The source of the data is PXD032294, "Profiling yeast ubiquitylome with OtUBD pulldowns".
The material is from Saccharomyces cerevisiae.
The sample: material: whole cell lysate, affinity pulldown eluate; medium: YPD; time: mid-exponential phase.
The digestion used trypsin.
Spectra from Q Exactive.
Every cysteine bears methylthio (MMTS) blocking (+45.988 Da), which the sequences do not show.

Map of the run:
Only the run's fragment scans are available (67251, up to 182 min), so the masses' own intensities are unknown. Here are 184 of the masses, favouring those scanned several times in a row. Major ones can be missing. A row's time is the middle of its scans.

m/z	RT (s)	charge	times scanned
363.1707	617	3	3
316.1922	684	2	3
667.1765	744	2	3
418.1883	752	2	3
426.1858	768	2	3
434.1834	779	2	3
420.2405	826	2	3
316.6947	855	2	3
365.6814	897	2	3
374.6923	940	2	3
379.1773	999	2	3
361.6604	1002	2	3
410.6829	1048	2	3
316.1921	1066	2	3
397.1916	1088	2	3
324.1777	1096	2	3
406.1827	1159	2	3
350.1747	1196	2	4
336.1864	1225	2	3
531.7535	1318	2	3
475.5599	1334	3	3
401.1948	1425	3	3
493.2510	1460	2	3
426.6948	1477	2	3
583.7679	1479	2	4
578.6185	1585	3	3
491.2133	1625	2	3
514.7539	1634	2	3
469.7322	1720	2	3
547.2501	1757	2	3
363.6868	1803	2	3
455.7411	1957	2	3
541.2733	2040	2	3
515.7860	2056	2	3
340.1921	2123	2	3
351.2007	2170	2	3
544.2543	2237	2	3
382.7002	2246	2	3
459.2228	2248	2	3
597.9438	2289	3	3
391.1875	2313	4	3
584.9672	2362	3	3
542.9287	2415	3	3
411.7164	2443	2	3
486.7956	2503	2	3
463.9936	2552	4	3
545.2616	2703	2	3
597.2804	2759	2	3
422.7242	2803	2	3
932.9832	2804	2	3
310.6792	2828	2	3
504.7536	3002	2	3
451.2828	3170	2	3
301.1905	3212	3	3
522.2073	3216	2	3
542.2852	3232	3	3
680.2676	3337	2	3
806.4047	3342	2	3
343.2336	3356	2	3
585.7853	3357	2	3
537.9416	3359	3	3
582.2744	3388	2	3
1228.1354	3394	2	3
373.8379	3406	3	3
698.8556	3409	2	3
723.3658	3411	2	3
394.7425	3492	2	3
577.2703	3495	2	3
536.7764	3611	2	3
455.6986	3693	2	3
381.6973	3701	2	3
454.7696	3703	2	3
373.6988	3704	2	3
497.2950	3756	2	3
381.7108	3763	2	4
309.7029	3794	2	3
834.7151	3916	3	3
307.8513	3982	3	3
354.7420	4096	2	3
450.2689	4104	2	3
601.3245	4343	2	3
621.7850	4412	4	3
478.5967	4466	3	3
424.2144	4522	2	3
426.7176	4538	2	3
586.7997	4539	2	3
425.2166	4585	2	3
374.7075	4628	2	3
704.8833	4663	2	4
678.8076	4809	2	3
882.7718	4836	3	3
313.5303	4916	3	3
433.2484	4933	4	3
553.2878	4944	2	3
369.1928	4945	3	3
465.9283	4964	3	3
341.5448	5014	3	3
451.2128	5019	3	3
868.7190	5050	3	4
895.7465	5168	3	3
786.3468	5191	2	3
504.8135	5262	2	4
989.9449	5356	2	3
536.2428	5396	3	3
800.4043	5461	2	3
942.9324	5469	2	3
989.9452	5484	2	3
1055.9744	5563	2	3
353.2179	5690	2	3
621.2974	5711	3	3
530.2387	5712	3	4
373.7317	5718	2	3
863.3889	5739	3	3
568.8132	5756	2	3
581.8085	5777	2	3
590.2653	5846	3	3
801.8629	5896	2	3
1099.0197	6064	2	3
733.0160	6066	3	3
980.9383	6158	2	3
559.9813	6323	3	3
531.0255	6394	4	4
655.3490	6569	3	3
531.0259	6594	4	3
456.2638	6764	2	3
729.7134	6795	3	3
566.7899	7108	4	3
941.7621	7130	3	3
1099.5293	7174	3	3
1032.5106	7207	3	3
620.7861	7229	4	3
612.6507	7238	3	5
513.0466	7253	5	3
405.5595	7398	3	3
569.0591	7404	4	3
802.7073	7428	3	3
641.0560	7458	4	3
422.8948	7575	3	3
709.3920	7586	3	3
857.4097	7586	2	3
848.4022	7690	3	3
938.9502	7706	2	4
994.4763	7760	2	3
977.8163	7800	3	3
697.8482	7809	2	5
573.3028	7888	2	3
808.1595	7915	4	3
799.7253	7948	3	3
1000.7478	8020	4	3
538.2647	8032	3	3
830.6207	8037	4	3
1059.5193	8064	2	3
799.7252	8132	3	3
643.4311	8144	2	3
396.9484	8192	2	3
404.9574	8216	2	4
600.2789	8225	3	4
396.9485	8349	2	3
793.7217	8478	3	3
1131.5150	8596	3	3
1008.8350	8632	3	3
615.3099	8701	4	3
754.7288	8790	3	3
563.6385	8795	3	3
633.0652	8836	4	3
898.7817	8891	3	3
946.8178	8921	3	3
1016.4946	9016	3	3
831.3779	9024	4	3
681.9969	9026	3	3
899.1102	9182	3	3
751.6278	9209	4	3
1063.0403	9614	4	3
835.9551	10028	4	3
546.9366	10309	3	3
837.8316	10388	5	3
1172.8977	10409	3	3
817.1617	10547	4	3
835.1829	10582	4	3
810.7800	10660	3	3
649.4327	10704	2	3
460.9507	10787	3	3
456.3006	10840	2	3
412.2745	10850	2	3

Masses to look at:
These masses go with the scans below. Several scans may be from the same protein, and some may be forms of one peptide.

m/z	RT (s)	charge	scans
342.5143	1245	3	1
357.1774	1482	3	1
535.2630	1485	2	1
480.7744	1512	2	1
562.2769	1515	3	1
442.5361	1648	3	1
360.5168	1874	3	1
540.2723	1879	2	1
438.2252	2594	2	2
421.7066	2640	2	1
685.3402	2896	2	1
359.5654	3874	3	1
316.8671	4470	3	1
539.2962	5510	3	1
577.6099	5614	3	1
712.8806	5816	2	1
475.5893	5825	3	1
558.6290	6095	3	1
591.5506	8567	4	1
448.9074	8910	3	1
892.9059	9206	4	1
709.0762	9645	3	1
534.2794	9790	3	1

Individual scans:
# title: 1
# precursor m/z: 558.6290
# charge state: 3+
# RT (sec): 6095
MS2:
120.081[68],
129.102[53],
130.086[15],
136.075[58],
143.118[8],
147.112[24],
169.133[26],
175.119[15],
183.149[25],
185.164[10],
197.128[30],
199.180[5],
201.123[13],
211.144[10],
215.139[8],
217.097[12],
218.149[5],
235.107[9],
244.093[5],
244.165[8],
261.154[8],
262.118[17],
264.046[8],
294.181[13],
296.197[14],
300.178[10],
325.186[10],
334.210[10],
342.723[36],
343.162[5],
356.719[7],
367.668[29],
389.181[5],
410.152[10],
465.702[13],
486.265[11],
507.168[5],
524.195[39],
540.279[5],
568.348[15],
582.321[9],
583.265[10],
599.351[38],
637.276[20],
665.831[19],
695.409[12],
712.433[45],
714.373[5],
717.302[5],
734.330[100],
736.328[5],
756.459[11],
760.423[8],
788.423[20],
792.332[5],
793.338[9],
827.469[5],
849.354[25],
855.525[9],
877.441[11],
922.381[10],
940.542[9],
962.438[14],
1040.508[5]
What each peak is: [(734.330, "y6"), (129.102, "b2++"), (712.433, "b6"), (524.195, "y4"), (599.351, "b5"), (367.668, "y6++"), (183.149, "int PI-CO"), (849.354, "y7"), (147.112, "y1"), (637.276, "y5"), (130.086, "y1-NH3"), (962.438, "y8"), (695.409, "b6-NH3"), (486.265, "b4"), (410.152, "y3"), (300.178, "b5++"), (325.186, "int PIN"), (211.144, "int PI"), (582.321, "b5-NH3"), (940.542, "b8"), (261.154, "y2"), (264.046, "int NC"), (356.719, "b6++"), (507.168, "y4-NH3"), (717.302, "y6-NH3"), (343.162, "int NDL")]
First choice: KKNDLILDPINCNK
Probability: 99%

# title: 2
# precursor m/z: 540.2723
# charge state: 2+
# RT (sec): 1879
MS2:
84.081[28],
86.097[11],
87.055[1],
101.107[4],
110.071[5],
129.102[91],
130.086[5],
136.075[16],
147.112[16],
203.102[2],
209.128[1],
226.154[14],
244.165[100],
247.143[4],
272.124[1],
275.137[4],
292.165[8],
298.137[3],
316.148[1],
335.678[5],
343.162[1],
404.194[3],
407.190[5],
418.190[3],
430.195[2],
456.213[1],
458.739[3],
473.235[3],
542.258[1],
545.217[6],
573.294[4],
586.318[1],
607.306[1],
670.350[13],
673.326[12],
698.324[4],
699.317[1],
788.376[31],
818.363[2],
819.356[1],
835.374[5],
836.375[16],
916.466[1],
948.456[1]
What each peak is: [(244.165, "y2"), (129.102, "y1-H2O"), (788.376, "y7"), (84.081, "imm. K-NH3"), (836.375, "b7"), (136.075, "imm. Y"), (147.112, "y1"), (226.154, "y2-H2O"), (86.097, "imm. L/I"), (292.165, "b2"), (407.190, "b3"), (130.086, "y1-NH3"), (275.137, "b2-NH3"), (101.107, "imm. K"), (473.235, "y4"), (298.137, "int DSI-H2O"), (458.739, "y8++"), (818.363, "b7-H2O"), (430.195, "int DSIN"), (916.466, "y8"), (607.306, "b5"), (819.356, "b7-NH3"), (316.148, "int DSI"), (343.162, "int IND"), (586.318, "y5"), (87.055, "imm. N")]
First choice: YKDSINDPK
Probability: 99%
Probable second peptide in the scan: NQSRPDHLPPSQGGK, 3+, precursor 539.94. Ions: y6 573.294, y7 670.350, b7 835.374, b8 948.456

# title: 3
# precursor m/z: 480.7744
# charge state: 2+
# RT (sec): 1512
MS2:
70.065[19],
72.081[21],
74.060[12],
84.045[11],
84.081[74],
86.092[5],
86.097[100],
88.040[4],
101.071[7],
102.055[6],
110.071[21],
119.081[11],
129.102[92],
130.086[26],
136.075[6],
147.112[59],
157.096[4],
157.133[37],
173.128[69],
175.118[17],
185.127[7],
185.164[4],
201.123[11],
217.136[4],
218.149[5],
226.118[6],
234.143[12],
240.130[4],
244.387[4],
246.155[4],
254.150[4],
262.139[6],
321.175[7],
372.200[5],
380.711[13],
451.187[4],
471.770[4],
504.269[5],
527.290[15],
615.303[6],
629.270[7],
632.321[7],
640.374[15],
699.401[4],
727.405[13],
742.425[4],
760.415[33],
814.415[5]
What each peak is: [(86.097, "imm. L/I"), (129.102, "y1-H2O"), (84.081, "imm. K-NH3"), (173.128, "a2"), (147.112, "y1"), (760.415, "y6"), (130.086, "y1-NH3"), (72.081, "imm. V"), (380.711, "y6++"), (74.060, "a1"), (201.123, "b2"), (84.045, "imm. E-H2O"), (101.071, "imm. Q"), (632.321, "y5"), (102.055, "imm. E"), (262.139, "y2"), (504.269, "y4"), (372.200, "y6-NH3++"), (88.040, "imm. D"), (699.401, "b6")]
First choice: TVKQEIDK
Probability: 90%

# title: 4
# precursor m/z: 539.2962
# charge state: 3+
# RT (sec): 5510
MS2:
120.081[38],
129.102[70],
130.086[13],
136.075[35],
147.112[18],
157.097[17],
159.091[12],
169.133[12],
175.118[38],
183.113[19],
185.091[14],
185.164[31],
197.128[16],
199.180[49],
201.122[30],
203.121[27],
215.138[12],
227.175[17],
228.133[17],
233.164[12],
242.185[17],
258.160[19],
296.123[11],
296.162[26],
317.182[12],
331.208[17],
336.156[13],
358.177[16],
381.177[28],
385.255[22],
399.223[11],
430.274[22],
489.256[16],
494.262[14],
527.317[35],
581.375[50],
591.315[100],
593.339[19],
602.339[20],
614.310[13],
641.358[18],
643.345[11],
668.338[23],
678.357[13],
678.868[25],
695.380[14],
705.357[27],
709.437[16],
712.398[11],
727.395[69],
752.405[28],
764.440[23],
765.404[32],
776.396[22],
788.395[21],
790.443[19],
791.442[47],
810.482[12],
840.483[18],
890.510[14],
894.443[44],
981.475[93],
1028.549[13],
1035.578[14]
What each peak is: [(591.315, "y5"), (129.102, "y1-H2O"), (727.395, "b6"), (527.317, "y5-CH4SO"), (381.177, "y3"), (705.357, "y6"), (296.162, "y5++"), (776.396, "y7"), (147.112, "y1"), (641.358, "y6-CH4SO"), (840.483, "b7"), (242.185, "b2"), (358.177, "int PIM[+15.9949]"), (494.262, "y4"), (130.086, "y1-NH3"), (317.182, "y3-CH4SO"), (712.398, "y7-CH4SO")]
First choice: LKELQDIANPIM[+15.9949]SK
Probability: 99%

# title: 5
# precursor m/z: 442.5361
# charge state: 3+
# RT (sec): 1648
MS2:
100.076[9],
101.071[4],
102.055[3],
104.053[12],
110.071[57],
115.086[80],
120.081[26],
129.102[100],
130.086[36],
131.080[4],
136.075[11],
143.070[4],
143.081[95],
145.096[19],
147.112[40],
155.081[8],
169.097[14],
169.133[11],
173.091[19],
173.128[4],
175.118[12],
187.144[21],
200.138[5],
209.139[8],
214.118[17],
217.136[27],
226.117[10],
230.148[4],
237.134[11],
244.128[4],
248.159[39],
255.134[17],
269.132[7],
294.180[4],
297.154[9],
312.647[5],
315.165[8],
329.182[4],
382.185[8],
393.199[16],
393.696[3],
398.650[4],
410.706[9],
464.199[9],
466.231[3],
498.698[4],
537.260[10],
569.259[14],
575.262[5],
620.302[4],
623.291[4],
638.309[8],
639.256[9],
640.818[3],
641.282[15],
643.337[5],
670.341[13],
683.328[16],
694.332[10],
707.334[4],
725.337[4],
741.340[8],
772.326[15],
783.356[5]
What each peak is: [(129.102, "y1-H2O"), (110.071, "imm. H"), (147.112, "y1"), (130.086, "y1-NH3"), (120.081, "imm. F"), (104.053, "imm. M"), (136.075, "imm. Y"), (237.134, "b2"), (537.260, "b4"), (638.309, "y6-CH4SO"), (209.139, "a2"), (382.185, "b3-H2O"), (269.132, "b4++"), (312.647, "b5++"), (294.180, "y2")]
First choice: HVYHSSM[+15.9949]SSFK
Probability: 99%

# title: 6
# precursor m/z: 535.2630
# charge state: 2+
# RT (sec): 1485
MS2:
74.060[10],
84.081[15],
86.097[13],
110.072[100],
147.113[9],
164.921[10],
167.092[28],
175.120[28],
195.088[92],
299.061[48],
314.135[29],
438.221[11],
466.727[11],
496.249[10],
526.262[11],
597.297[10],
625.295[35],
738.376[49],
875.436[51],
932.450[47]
What each peak is: [(110.072, "imm. H"), (195.088, "b2"), (875.436, "y7"), (738.376, "y6"), (932.450, "y8"), (625.295, "y5"), (314.135, "b3-H2O"), (175.120, "y1"), (167.092, "a2"), (86.097, "imm. L/I"), (466.727, "y8++"), (526.262, "p-H2O++"), (438.221, "y7++"), (496.249, "y4")]
First choice: HGHIESAYR
Probability: 99%

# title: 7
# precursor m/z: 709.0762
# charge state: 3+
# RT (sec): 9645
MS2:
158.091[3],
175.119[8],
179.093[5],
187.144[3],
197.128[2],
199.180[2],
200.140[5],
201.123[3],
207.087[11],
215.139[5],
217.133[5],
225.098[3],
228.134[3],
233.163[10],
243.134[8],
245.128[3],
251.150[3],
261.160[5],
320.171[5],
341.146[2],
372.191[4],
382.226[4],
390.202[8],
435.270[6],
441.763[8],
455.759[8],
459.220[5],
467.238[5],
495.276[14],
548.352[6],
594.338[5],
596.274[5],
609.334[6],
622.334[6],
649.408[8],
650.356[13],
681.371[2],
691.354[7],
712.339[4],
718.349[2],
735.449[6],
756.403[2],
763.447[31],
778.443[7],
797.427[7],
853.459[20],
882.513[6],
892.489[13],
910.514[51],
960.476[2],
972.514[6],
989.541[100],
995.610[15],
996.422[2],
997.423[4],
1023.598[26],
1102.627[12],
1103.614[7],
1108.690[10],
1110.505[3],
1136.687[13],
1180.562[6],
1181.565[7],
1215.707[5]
What each peak is: [(989.541, "y8"), (910.514, "b8"), (763.447, "b7"), (1023.598, "b9"), (995.610, "a9"), (495.276, "y8++"), (650.356, "b6"), (892.489, "y7"), (1136.687, "b10"), (1102.627, "y9"), (1108.690, "a10"), (233.163, "int IF-CO"), (649.408, "y5"), (175.119, "y1"), (455.759, "b8++"), (778.443, "y6"), (882.513, "a8"), (735.449, "a7"), (435.270, "y3"), (548.352, "y4"), (972.514, "y8-NH3"), (261.160, "int IF"), (1215.707, "y10"), (215.139, "int TL"), (382.226, "b7++"), (158.091, "y1-NH3"), (187.144, "int TL-CO"), (341.146, "int PNE"), (197.128, "int TL-H2O")]
First choice: PREPIGIFILPNETLFIR
Probability: 99%

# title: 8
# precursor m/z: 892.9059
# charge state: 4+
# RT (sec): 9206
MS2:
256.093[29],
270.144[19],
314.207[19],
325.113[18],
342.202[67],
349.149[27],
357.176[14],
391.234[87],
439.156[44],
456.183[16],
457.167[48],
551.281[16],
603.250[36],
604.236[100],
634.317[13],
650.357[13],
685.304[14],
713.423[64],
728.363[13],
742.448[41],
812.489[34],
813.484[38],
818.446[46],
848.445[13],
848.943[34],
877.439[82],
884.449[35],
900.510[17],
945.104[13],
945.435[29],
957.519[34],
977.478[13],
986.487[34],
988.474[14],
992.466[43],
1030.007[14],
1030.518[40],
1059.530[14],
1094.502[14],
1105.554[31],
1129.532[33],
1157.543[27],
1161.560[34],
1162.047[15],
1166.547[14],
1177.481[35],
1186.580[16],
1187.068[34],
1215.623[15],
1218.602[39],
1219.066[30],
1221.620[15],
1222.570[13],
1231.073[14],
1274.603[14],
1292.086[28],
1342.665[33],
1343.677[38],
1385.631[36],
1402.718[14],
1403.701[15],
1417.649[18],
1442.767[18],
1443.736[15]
What each peak is: [(604.236, "b6-NH3"), (391.234, "y3"), (877.439, "y8"), (342.202, "int ILD"), (457.167, "b5-NH3"), (992.466, "y9"), (603.250, "b6-H2O"), (986.487, "y17++"), (848.943, "y15++ isotope"), (1105.554, "y10"), (256.093, "b3-NH3"), (945.435, "b25+++"), (1292.086, "y22++"), (349.149, "int SNF"), (314.207, "int SIL"), (1417.649, "b25++"), (456.183, "b5-H2O"), (1030.007, "y18++"), (1402.718, "y13"), (945.104, "y24+++"), (848.445, "y15++"), (634.317, "y5"), (977.478, "y17-H2O++")]
First choice: QGSSNFISYFDDM[+15.9949]SFEHRPSILDGSVNEPFK at M+2
Probability: 85%
Competing matches: something else - 15%

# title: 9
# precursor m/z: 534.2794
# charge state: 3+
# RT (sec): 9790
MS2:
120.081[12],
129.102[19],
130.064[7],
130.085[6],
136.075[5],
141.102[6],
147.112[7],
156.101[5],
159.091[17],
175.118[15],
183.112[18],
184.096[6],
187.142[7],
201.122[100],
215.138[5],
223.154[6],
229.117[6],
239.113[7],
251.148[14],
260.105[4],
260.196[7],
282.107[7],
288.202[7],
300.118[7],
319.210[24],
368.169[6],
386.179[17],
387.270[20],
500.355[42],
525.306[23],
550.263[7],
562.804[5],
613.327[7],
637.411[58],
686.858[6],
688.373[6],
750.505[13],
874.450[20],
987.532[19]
What each peak is: [(201.122, "a2"), (874.450, "y6"), (129.102, "y1-H2O"), (987.532, "y7"), (159.091, "imm. W"), (386.179, "int FTH"), (120.081, "imm. F"), (613.327, "y9++"), (147.112, "y1"), (260.196, "y2"), (688.373, "y5"), (130.085, "y1-NH3"), (229.117, "b2"), (368.169, "int FTH-H2O"), (686.858, "y10++"), (562.804, "y8++")]
First choice: DLFTHLWNQWLK
Probability: 99%

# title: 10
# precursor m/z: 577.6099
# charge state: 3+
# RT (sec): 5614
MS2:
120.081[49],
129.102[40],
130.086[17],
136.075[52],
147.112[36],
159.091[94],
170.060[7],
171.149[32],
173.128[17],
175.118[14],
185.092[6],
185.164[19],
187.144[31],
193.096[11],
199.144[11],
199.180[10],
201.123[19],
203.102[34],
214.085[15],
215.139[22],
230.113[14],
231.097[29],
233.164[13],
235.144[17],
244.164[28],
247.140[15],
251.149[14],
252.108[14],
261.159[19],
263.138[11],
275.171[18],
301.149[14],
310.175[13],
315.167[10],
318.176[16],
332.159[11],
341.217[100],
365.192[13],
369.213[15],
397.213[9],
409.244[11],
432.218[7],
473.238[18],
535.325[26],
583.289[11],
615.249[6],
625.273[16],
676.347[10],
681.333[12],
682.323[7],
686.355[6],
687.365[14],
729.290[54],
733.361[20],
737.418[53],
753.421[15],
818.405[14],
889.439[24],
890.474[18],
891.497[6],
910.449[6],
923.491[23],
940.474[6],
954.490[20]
What each peak is: [(729.290, "b6"), (136.075, "imm. Y"), (129.102, "y1-H2O"), (147.112, "y1"), (889.439, "y7"), (473.238, "y3"), (130.086, "y1-NH3"), (818.405, "y6"), (687.365, "y5"), (310.175, "y2"), (615.249, "b5")]
First choice: NRDDNNLAMTIYYK
Probability: 99%

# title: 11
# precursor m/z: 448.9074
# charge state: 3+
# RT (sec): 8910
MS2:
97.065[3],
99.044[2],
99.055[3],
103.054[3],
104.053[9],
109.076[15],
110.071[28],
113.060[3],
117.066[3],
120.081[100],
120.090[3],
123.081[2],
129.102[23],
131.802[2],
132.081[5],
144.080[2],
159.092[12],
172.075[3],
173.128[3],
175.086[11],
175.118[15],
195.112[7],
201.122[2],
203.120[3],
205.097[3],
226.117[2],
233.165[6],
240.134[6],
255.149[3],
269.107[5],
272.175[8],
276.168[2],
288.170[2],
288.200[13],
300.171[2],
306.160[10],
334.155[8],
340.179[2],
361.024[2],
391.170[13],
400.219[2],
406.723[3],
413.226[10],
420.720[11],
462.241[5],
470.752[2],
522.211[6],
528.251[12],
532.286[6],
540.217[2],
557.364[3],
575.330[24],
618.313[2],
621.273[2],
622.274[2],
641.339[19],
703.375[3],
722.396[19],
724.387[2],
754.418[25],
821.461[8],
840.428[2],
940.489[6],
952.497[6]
What each peak is: [(120.081, "imm. F"), (110.071, "imm. H"), (754.418, "y6"), (641.339, "y5"), (175.118, "y1"), (159.092, "imm. W"), (528.251, "y4"), (306.160, "int FW-CO"), (413.226, "y3"), (272.175, "int WL-CO"), (334.155, "int FW"), (240.134, "b3-H2O"), (940.489, "y7"), (462.241, "y7-NH3++"), (173.128, "int SL-CO"), (117.066, "a2"), (201.122, "int SL"), (300.171, "int WL"), (276.168, "y2"), (470.752, "y7++")]
First choice: GSLFWLLDHTR
Probability: 99%

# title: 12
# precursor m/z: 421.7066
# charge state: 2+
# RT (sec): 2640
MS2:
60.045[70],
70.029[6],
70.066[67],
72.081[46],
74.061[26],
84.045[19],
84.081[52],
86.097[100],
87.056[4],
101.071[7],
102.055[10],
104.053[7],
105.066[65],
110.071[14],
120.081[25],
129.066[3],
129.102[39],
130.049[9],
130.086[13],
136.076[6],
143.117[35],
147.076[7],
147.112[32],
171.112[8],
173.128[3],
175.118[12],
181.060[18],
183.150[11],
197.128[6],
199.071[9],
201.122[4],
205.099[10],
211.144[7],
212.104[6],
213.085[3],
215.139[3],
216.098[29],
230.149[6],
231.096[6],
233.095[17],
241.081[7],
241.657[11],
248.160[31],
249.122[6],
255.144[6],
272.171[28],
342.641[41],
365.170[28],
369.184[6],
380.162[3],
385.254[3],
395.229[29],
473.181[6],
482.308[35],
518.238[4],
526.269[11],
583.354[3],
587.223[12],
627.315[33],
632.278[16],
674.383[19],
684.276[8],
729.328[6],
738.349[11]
What each peak is: [(60.045, "a1"), (84.081, "imm. K-NH3"), (129.102, "y1-H2O"), (627.315, "y5"), (147.112, "y1"), (248.160, "y2"), (395.229, "y3"), (216.098, "b2"), (74.061, "imm. T"), (120.081, "imm. F"), (84.045, "imm. Q-NH3"), (130.086, "y1-NH3"), (526.269, "y4"), (738.349, "y6-NH3"), (199.071, "b2-NH3"), (104.053, "imm. M"), (101.071, "imm. Q"), (369.184, "y6-H2O++"), (230.149, "y2-H2O"), (380.162, "int TMF")]
First choice: SQTMFTK
Probability: 99%

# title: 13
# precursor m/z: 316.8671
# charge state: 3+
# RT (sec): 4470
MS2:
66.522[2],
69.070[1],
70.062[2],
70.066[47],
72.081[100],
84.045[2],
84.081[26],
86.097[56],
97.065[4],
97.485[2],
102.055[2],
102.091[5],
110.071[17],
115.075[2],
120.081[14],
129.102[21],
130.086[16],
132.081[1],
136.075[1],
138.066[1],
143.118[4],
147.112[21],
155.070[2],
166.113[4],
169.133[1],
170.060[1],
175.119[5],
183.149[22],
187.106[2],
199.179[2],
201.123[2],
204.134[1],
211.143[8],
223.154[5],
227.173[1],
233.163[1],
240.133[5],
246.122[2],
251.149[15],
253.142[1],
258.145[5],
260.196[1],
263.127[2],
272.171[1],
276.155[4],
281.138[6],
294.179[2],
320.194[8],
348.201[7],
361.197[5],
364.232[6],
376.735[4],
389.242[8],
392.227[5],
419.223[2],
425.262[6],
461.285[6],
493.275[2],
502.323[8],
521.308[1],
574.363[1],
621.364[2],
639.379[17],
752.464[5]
What each peak is: [(72.081, "imm. V"), (86.097, "imm. L/I"), (70.066, "imm. P"), (84.081, "imm. K-NH3"), (183.149, "int PL-CO"), (129.102, "y1-H2O"), (147.112, "y1"), (639.379, "y5"), (110.071, "imm. H"), (130.086, "y1-NH3"), (251.149, "int LH"), (320.194, "y5++"), (502.323, "y4"), (211.143, "int PL"), (389.242, "y3"), (348.201, "int PLH"), (364.232, "int LHL"), (461.285, "int PLHL"), (425.262, "y7++"), (258.145, "y2-H2O"), (752.464, "y6"), (223.154, "int LH-CO"), (376.735, "y6++"), (276.155, "y2"), (493.275, "int HLLE"), (102.055, "imm. E"), (199.179, "int LL-CO"), (84.045, "imm. E-H2O"), (621.364, "y5-H2O"), (169.133, "a2"), (227.173, "int LL")]
First choice: VPLHLLEK
Probability: 99%

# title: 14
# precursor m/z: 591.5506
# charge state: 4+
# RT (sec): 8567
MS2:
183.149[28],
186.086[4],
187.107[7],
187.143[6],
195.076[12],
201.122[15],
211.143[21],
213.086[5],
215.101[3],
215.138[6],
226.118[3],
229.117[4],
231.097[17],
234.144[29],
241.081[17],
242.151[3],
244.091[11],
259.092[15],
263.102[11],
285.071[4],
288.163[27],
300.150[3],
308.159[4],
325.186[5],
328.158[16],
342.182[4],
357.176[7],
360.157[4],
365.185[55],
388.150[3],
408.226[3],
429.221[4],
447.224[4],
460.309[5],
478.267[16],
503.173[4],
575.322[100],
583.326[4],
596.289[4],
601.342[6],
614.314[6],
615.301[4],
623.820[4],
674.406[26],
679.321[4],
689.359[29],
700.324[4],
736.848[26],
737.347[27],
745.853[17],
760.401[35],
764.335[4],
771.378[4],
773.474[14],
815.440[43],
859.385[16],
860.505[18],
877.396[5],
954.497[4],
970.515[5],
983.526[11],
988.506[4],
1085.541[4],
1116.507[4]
What each peak is: [(575.322, "y5"), (365.185, "y3"), (760.401, "y7"), (234.144, "y2"), (689.359, "y6"), (183.149, "int PI-CO"), (737.347, "b12-NH3++"), (288.163, "y5++"), (736.848, "b12-H2O++"), (211.143, "int PI"), (241.081, "b2-H2O"), (231.097, "a2"), (745.853, "b12++"), (478.267, "y4"), (859.385, "b7-H2O"), (259.092, "b2"), (201.122, "int DI-CO"), (244.091, "int QD"), (263.102, "int FD"), (357.176, "int LQD"), (325.186, "int NPI"), (877.396, "b7"), (229.117, "int DI"), (186.086, "int AN"), (1116.507, "b9-H2O"), (988.506, "y9"), (503.173, "b4-H2O"), (615.301, "b10-H2O++"), (342.182, "int PIM"), (388.150, "b3-H2O"), (242.151, "int LQ")]
First choice: EEFDDKLKELQDIANPIMSK
Probability: 99%

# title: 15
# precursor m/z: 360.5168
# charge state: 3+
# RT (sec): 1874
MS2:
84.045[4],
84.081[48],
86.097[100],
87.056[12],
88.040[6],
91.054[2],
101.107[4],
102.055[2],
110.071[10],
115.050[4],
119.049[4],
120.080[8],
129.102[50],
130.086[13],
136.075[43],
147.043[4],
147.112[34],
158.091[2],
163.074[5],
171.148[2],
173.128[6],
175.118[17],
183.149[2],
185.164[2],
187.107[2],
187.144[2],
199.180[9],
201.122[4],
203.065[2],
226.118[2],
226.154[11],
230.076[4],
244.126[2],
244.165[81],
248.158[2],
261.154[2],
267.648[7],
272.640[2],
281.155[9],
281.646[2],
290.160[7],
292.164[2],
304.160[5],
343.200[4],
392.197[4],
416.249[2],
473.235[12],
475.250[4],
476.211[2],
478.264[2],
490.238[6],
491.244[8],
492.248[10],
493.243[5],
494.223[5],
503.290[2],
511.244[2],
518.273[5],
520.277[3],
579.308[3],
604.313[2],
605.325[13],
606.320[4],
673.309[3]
The same neutral mass as scan 2, in a different charge state and at about the same time. Recurring here: scan 2's b2, y1, y2 and y4.
What each peak is: [(86.097, "imm. L/I"), (244.165, "y2"), (129.102, "y1-H2O"), (84.081, "imm. K-NH3"), (136.075, "imm. Y"), (147.112, "y1"), (130.086, "y1-NH3"), (473.235, "y4"), (87.056, "imm. N"), (226.154, "y2-H2O"), (88.040, "imm. D"), (173.128, "int SI-CO"), (494.223, "b4"), (304.160, "b5++"), (230.076, "int ND"), (201.122, "int SI"), (101.107, "imm. K"), (292.164, "b2"), (244.126, "int KD"), (476.211, "b4-H2O"), (203.065, "int DS")]
First choice: YKDSINDPK
Probability: 99%

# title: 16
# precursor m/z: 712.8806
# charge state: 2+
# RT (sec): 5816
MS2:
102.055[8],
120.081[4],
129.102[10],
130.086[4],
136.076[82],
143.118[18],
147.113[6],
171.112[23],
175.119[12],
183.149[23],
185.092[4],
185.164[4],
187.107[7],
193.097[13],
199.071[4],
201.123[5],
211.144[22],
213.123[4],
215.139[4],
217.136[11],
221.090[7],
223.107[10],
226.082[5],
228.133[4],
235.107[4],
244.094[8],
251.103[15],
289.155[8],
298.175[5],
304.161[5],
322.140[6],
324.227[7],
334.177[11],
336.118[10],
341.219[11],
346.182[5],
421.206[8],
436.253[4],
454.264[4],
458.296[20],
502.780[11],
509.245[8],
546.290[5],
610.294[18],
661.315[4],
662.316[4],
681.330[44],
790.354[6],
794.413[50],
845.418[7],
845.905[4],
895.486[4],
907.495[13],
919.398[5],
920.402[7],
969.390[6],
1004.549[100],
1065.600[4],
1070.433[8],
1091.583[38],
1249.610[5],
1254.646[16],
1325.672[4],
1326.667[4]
What each peak is: [(1004.549, "y9"), (136.076, "imm. Y"), (794.413, "y7"), (681.330, "y6"), (1091.583, "y10"), (183.149, "int PI-CO"), (171.112, "b2"), (211.144, "int PI"), (143.118, "a2"), (610.294, "y5"), (1254.646, "y11"), (251.103, "int YS"), (193.097, "int YG-CO"), (907.495, "y8"), (175.119, "y1"), (502.780, "y9++"), (334.177, "b3"), (223.107, "int YS-CO"), (509.245, "y4"), (421.206, "b4"), (221.090, "int YG"), (324.227, "int PII"), (322.140, "int AYS"), (346.182, "y3"), (546.290, "y10++"), (298.175, "int SPI"), (185.092, "int SP"), (1326.667, "y12 isotope"), (1325.672, "y12"), (235.107, "int AY")]
First choice: VAYSPIIATYGNR
Probability: 99%

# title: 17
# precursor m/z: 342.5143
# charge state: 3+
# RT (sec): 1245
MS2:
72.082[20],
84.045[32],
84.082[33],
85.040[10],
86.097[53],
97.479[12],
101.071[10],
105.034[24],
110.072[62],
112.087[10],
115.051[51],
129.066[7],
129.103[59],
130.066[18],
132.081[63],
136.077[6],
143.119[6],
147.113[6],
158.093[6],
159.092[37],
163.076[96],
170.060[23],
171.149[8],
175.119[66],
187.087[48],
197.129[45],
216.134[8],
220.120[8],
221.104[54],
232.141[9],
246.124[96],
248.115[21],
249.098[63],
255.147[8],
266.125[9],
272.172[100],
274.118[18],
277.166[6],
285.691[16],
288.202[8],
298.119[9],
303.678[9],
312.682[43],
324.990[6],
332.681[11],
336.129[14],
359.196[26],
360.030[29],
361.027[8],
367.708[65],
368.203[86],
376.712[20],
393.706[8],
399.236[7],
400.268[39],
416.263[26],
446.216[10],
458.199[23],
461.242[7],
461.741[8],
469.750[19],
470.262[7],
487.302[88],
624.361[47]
What each peak is: [(272.172, "y2"), (246.124, "a2"), (487.302, "y4"), (368.203, "y6-NH3++"), (175.119, "y1"), (367.708, "y6-H2O++"), (110.072, "imm. H"), (624.361, "y5"), (312.682, "y5++"), (400.268, "y3"), (159.092, "imm. W"), (84.082, "imm. K-NH3"), (84.045, "imm. Q-NH3"), (376.712, "y6++"), (469.750, "y7++"), (274.118, "b2"), (101.071, "imm. Q"), (112.087, "imm. R-NH3"), (266.125, "int QH"), (303.678, "y5-H2O++"), (255.147, "y2-NH3"), (216.134, "int SK"), (461.741, "y7-NH3++ isotope"), (461.242, "y7-NH3++"), (158.093, "y1-NH3")]
First choice: SWQHSKPR
Probability: 99%

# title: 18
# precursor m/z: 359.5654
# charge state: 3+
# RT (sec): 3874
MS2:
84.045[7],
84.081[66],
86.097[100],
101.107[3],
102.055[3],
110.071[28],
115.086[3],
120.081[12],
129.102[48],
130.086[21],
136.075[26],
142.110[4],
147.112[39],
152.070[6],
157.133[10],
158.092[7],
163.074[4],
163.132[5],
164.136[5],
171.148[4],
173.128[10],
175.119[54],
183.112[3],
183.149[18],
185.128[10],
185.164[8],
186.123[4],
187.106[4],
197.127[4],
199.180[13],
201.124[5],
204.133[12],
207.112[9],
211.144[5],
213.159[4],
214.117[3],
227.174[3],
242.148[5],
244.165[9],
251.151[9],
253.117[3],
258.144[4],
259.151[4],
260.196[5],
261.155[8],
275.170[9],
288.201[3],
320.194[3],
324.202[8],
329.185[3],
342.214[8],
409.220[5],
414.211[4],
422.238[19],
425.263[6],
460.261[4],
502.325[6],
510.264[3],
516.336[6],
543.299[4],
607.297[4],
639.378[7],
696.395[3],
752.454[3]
Compared with scan 13, the neutral mass is about 128.09 Da heavier. The peaks in common include that scan's y1, y4, y5, y5++, y6 and y7++.
What each peak is: [(86.097, "imm. L/I"), (84.081, "imm. K-NH3"), (129.102, "y1-H2O"), (147.112, "y1"), (110.071, "imm. H"), (130.086, "y1-NH3"), (84.045, "imm. E-H2O"), (639.378, "y5"), (425.263, "y7++"), (502.325, "y4"), (211.144, "b2-NH3"), (258.144, "y2-H2O"), (320.194, "y5++"), (102.055, "imm. E"), (101.107, "a1"), (752.454, "y6")]
First choice: KVPLHLLEK
Probability: 99%

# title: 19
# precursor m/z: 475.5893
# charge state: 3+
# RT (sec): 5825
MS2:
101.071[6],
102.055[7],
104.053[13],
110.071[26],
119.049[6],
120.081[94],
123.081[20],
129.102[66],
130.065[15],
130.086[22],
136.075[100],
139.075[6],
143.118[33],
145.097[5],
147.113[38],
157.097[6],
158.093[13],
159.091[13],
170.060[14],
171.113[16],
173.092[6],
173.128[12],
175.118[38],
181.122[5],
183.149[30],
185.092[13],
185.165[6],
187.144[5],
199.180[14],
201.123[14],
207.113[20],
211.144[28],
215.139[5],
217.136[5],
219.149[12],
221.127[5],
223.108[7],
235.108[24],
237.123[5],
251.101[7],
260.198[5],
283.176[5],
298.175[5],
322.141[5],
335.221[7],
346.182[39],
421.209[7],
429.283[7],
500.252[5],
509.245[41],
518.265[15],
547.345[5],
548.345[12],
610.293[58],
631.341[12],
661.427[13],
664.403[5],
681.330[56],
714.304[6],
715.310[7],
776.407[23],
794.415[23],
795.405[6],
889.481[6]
The same neutral mass as scan 16, at another charge and at about the same time. Recurring here: that scan's b2, b4, y1, y3, y4, y5, y6 and y7.
What each peak is: [(136.075, "imm. Y"), (610.293, "y5"), (681.330, "y6"), (509.245, "y4"), (346.182, "y3"), (175.118, "y1"), (143.118, "a2"), (183.149, "int PI-CO"), (211.144, "int PI"), (235.108, "int AY"), (776.407, "y7-H2O"), (794.415, "y7"), (207.113, "int AY-CO"), (171.113, "b2"), (518.265, "b5"), (185.092, "int SP"), (158.093, "y1-NH3"), (631.341, "b6"), (421.209, "b4"), (251.101, "int YS"), (223.108, "int YS-CO"), (157.097, "int SP-CO"), (173.092, "int AT"), (889.481, "y8-H2O"), (145.097, "int AT-CO"), (322.141, "int AYS"), (298.175, "int SPI"), (500.252, "b5-H2O")]
First choice: VAYSPIIATYGNR
Probability: 99%

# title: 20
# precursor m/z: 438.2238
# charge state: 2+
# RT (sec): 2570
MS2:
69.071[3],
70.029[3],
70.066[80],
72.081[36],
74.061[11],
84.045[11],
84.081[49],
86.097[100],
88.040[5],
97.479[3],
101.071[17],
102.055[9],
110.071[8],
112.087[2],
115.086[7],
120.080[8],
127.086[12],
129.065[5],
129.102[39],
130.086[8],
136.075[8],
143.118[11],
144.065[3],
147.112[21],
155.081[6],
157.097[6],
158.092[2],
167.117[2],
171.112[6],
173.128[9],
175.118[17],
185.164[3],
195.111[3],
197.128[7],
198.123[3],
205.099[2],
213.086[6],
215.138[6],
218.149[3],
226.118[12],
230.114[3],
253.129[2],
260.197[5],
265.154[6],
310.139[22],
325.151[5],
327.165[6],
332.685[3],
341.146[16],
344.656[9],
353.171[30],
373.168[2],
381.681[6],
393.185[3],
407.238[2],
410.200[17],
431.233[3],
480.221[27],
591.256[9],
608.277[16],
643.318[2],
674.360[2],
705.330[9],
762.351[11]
What each peak is: [(86.097, "imm. L/I"), (70.066, "imm. P"), (353.171, "y6++"), (480.221, "y4"), (101.071, "imm. Q"), (175.118, "y1"), (608.277, "y5"), (226.118, "int PQ"), (127.086, "int GP-CO"), (143.118, "a2"), (84.045, "imm. Q-NH3"), (762.351, "y7"), (705.330, "y6"), (591.256, "y5-NH3"), (344.656, "y6-NH3++"), (171.112, "b2"), (155.081, "int GP"), (381.681, "y7++"), (198.123, "int PQ-CO"), (393.185, "y3"), (373.168, "y7-NH3++"), (112.087, "imm. R-NH3"), (158.092, "y1-NH3")]
First choice: LGPQSMSR
Probability: 99%

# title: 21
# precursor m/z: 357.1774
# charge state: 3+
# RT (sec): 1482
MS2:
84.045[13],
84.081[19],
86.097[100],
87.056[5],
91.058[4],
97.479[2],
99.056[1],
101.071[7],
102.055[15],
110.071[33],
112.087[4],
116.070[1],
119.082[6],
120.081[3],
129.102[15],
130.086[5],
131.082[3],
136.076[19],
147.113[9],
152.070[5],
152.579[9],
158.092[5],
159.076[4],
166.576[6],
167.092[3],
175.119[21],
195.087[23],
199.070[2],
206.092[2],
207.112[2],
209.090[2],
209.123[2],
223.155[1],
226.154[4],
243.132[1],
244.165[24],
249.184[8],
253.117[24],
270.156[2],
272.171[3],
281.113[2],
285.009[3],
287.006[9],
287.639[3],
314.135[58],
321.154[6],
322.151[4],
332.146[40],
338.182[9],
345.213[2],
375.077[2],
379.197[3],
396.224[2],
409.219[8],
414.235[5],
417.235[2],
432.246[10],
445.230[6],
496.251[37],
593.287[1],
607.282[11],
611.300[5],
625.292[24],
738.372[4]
Same neutral mass as scan 6, in a different charge state and at about the same time. Shared peaks include that scan's b2, y1, y4, y5 and y6.
What each peak is: [(86.097, "imm. L/I"), (314.135, "b3-H2O"), (332.146, "b3"), (496.251, "y4"), (110.071, "imm. H"), (625.292, "y5"), (195.087, "b2"), (175.119, "y1"), (136.076, "imm. Y"), (102.055, "imm. E"), (84.045, "imm. E-H2O"), (607.282, "y5-H2O"), (338.182, "y2"), (409.219, "y3"), (321.154, "y2-NH3"), (166.576, "b3++"), (445.230, "b4"), (158.092, "y1-NH3"), (112.087, "imm. R-NH3"), (159.076, "int SA"), (322.151, "b6-H2O++"), (738.372, "y6"), (287.639, "b5++"), (167.092, "a2"), (131.082, "int SA-CO"), (417.235, "a4"), (243.132, "int IE")]
First choice: HGHIESAYR
Probability: 99%

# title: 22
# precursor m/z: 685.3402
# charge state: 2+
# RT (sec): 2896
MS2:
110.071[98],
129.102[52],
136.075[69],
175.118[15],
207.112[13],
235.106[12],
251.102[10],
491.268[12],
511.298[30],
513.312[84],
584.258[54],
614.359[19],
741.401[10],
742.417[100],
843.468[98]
What each peak is: nothing assigned
First choice: unidentified

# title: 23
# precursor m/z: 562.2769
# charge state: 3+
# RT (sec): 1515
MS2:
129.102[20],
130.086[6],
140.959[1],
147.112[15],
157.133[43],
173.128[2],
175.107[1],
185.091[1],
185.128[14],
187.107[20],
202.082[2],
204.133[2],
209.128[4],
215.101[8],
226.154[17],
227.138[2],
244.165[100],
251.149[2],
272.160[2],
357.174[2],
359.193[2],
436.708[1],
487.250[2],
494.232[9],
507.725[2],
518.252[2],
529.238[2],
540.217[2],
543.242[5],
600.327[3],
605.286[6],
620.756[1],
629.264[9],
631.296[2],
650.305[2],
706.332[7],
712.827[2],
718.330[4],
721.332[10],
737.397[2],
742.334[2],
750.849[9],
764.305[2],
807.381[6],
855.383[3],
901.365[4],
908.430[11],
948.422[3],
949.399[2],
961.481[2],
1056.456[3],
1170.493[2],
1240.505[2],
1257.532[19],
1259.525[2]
What each peak is: [(244.165, "y2"), (157.133, "a2"), (129.102, "y1-H2O"), (226.154, "y2-H2O"), (147.112, "y1"), (185.128, "b2"), (721.332, "b13++"), (750.849, "y13++"), (494.232, "int HLQD"), (706.332, "b7-H2O"), (807.381, "y14++"), (130.086, "y1-NH3"), (543.242, "b10++"), (948.422, "b9"), (600.327, "y5"), (227.138, "y2-NH3"), (251.149, "int HL"), (357.174, "int LQD"), (961.481, "y8"), (712.827, "b13-NH3++"), (650.305, "y11++"), (272.160, "b3"), (742.334, "y13-NH3++"), (202.082, "int SN"), (359.193, "y3"), (487.250, "y4"), (737.397, "y6")]
First choice: ALSNSNHSHHLQDPK
Probability: 99%

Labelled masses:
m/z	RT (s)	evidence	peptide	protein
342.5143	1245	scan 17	SWQHSKPR	GCD1
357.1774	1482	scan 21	HGHIESAYR	SKT5
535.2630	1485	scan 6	HGHIESAYR	SKT5
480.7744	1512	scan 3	TVKQEIDK	YLR118C
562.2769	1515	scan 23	ALSNSNHSHHLQDPK	GCD1
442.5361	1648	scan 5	HVYHSSM[+15.9949]SSFK	ARE2
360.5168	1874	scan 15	YKDSINDPK	ARE2
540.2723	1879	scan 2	YKDSINDPK	ARE2
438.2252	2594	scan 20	LGPQSMSR	GCD1
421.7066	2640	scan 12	SQTMFTK	GCD1
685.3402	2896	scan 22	unassigned	-
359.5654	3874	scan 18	KVPLHLLEK	ARP8
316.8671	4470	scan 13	VPLHLLEK	ARP8
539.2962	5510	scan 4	LKELQDIANPIM[+15.9949]SK	SSA1
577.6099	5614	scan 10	NRDDNNLAMTIYYK	GCD1
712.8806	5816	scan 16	VAYSPIIATYGNR	SRP68
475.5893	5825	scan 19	VAYSPIIATYGNR	SRP68
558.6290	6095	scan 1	KKNDLILDPINCNK	GCD1
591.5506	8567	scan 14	EEFDDKLKELQDIANPIMSK	SSA1
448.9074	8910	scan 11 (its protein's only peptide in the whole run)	GSLFWLLDHTR	MSH3 (rests on one peptide)
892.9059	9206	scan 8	QGSSNFISYFDDM[+15.9949]SFEHRPSILDGSVNEPFK at M+2	ARE2
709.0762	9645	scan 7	PREPIGIFILPNETLFIR	GCD1
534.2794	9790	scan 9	DLFTHLWNQWLK	SRP68

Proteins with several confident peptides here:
- Scans 1, 7, 10, 12, 17, 20 and 23: 7 peptides of Translation initiation factor eIF2B subunit gamma (GCD1, P09032). These scans cover residues 125-139, 189-202, 290-297, 345-358, 371-394 and 413-419 of its 578 residues.
- Scans 2, 5, 8 and 15: 3 peptides of Sterol O-acyltransferase 2 (ARE2, P53629). These scans cover residues 114-144, 364-372 and 551-561 of its 642 residues.
- Scans 4 and 14: 2 peptides of Heat shock protein SSA1 (SSA1, P10591). These scans cover residues 585-604 of its 642 residues.
- Scans 9, 16 and 19: 2 peptides of Signal recognition particle subunit SRP68 (SRP68, P38687). These scans cover residues 2-14 and 351-362 of its 599 residues.
- Scans 13 and 18: 2 peptides of Actin-like protein ARP8 (ARP8, Q12386). These scans cover residues 150-158 of its 881 residues.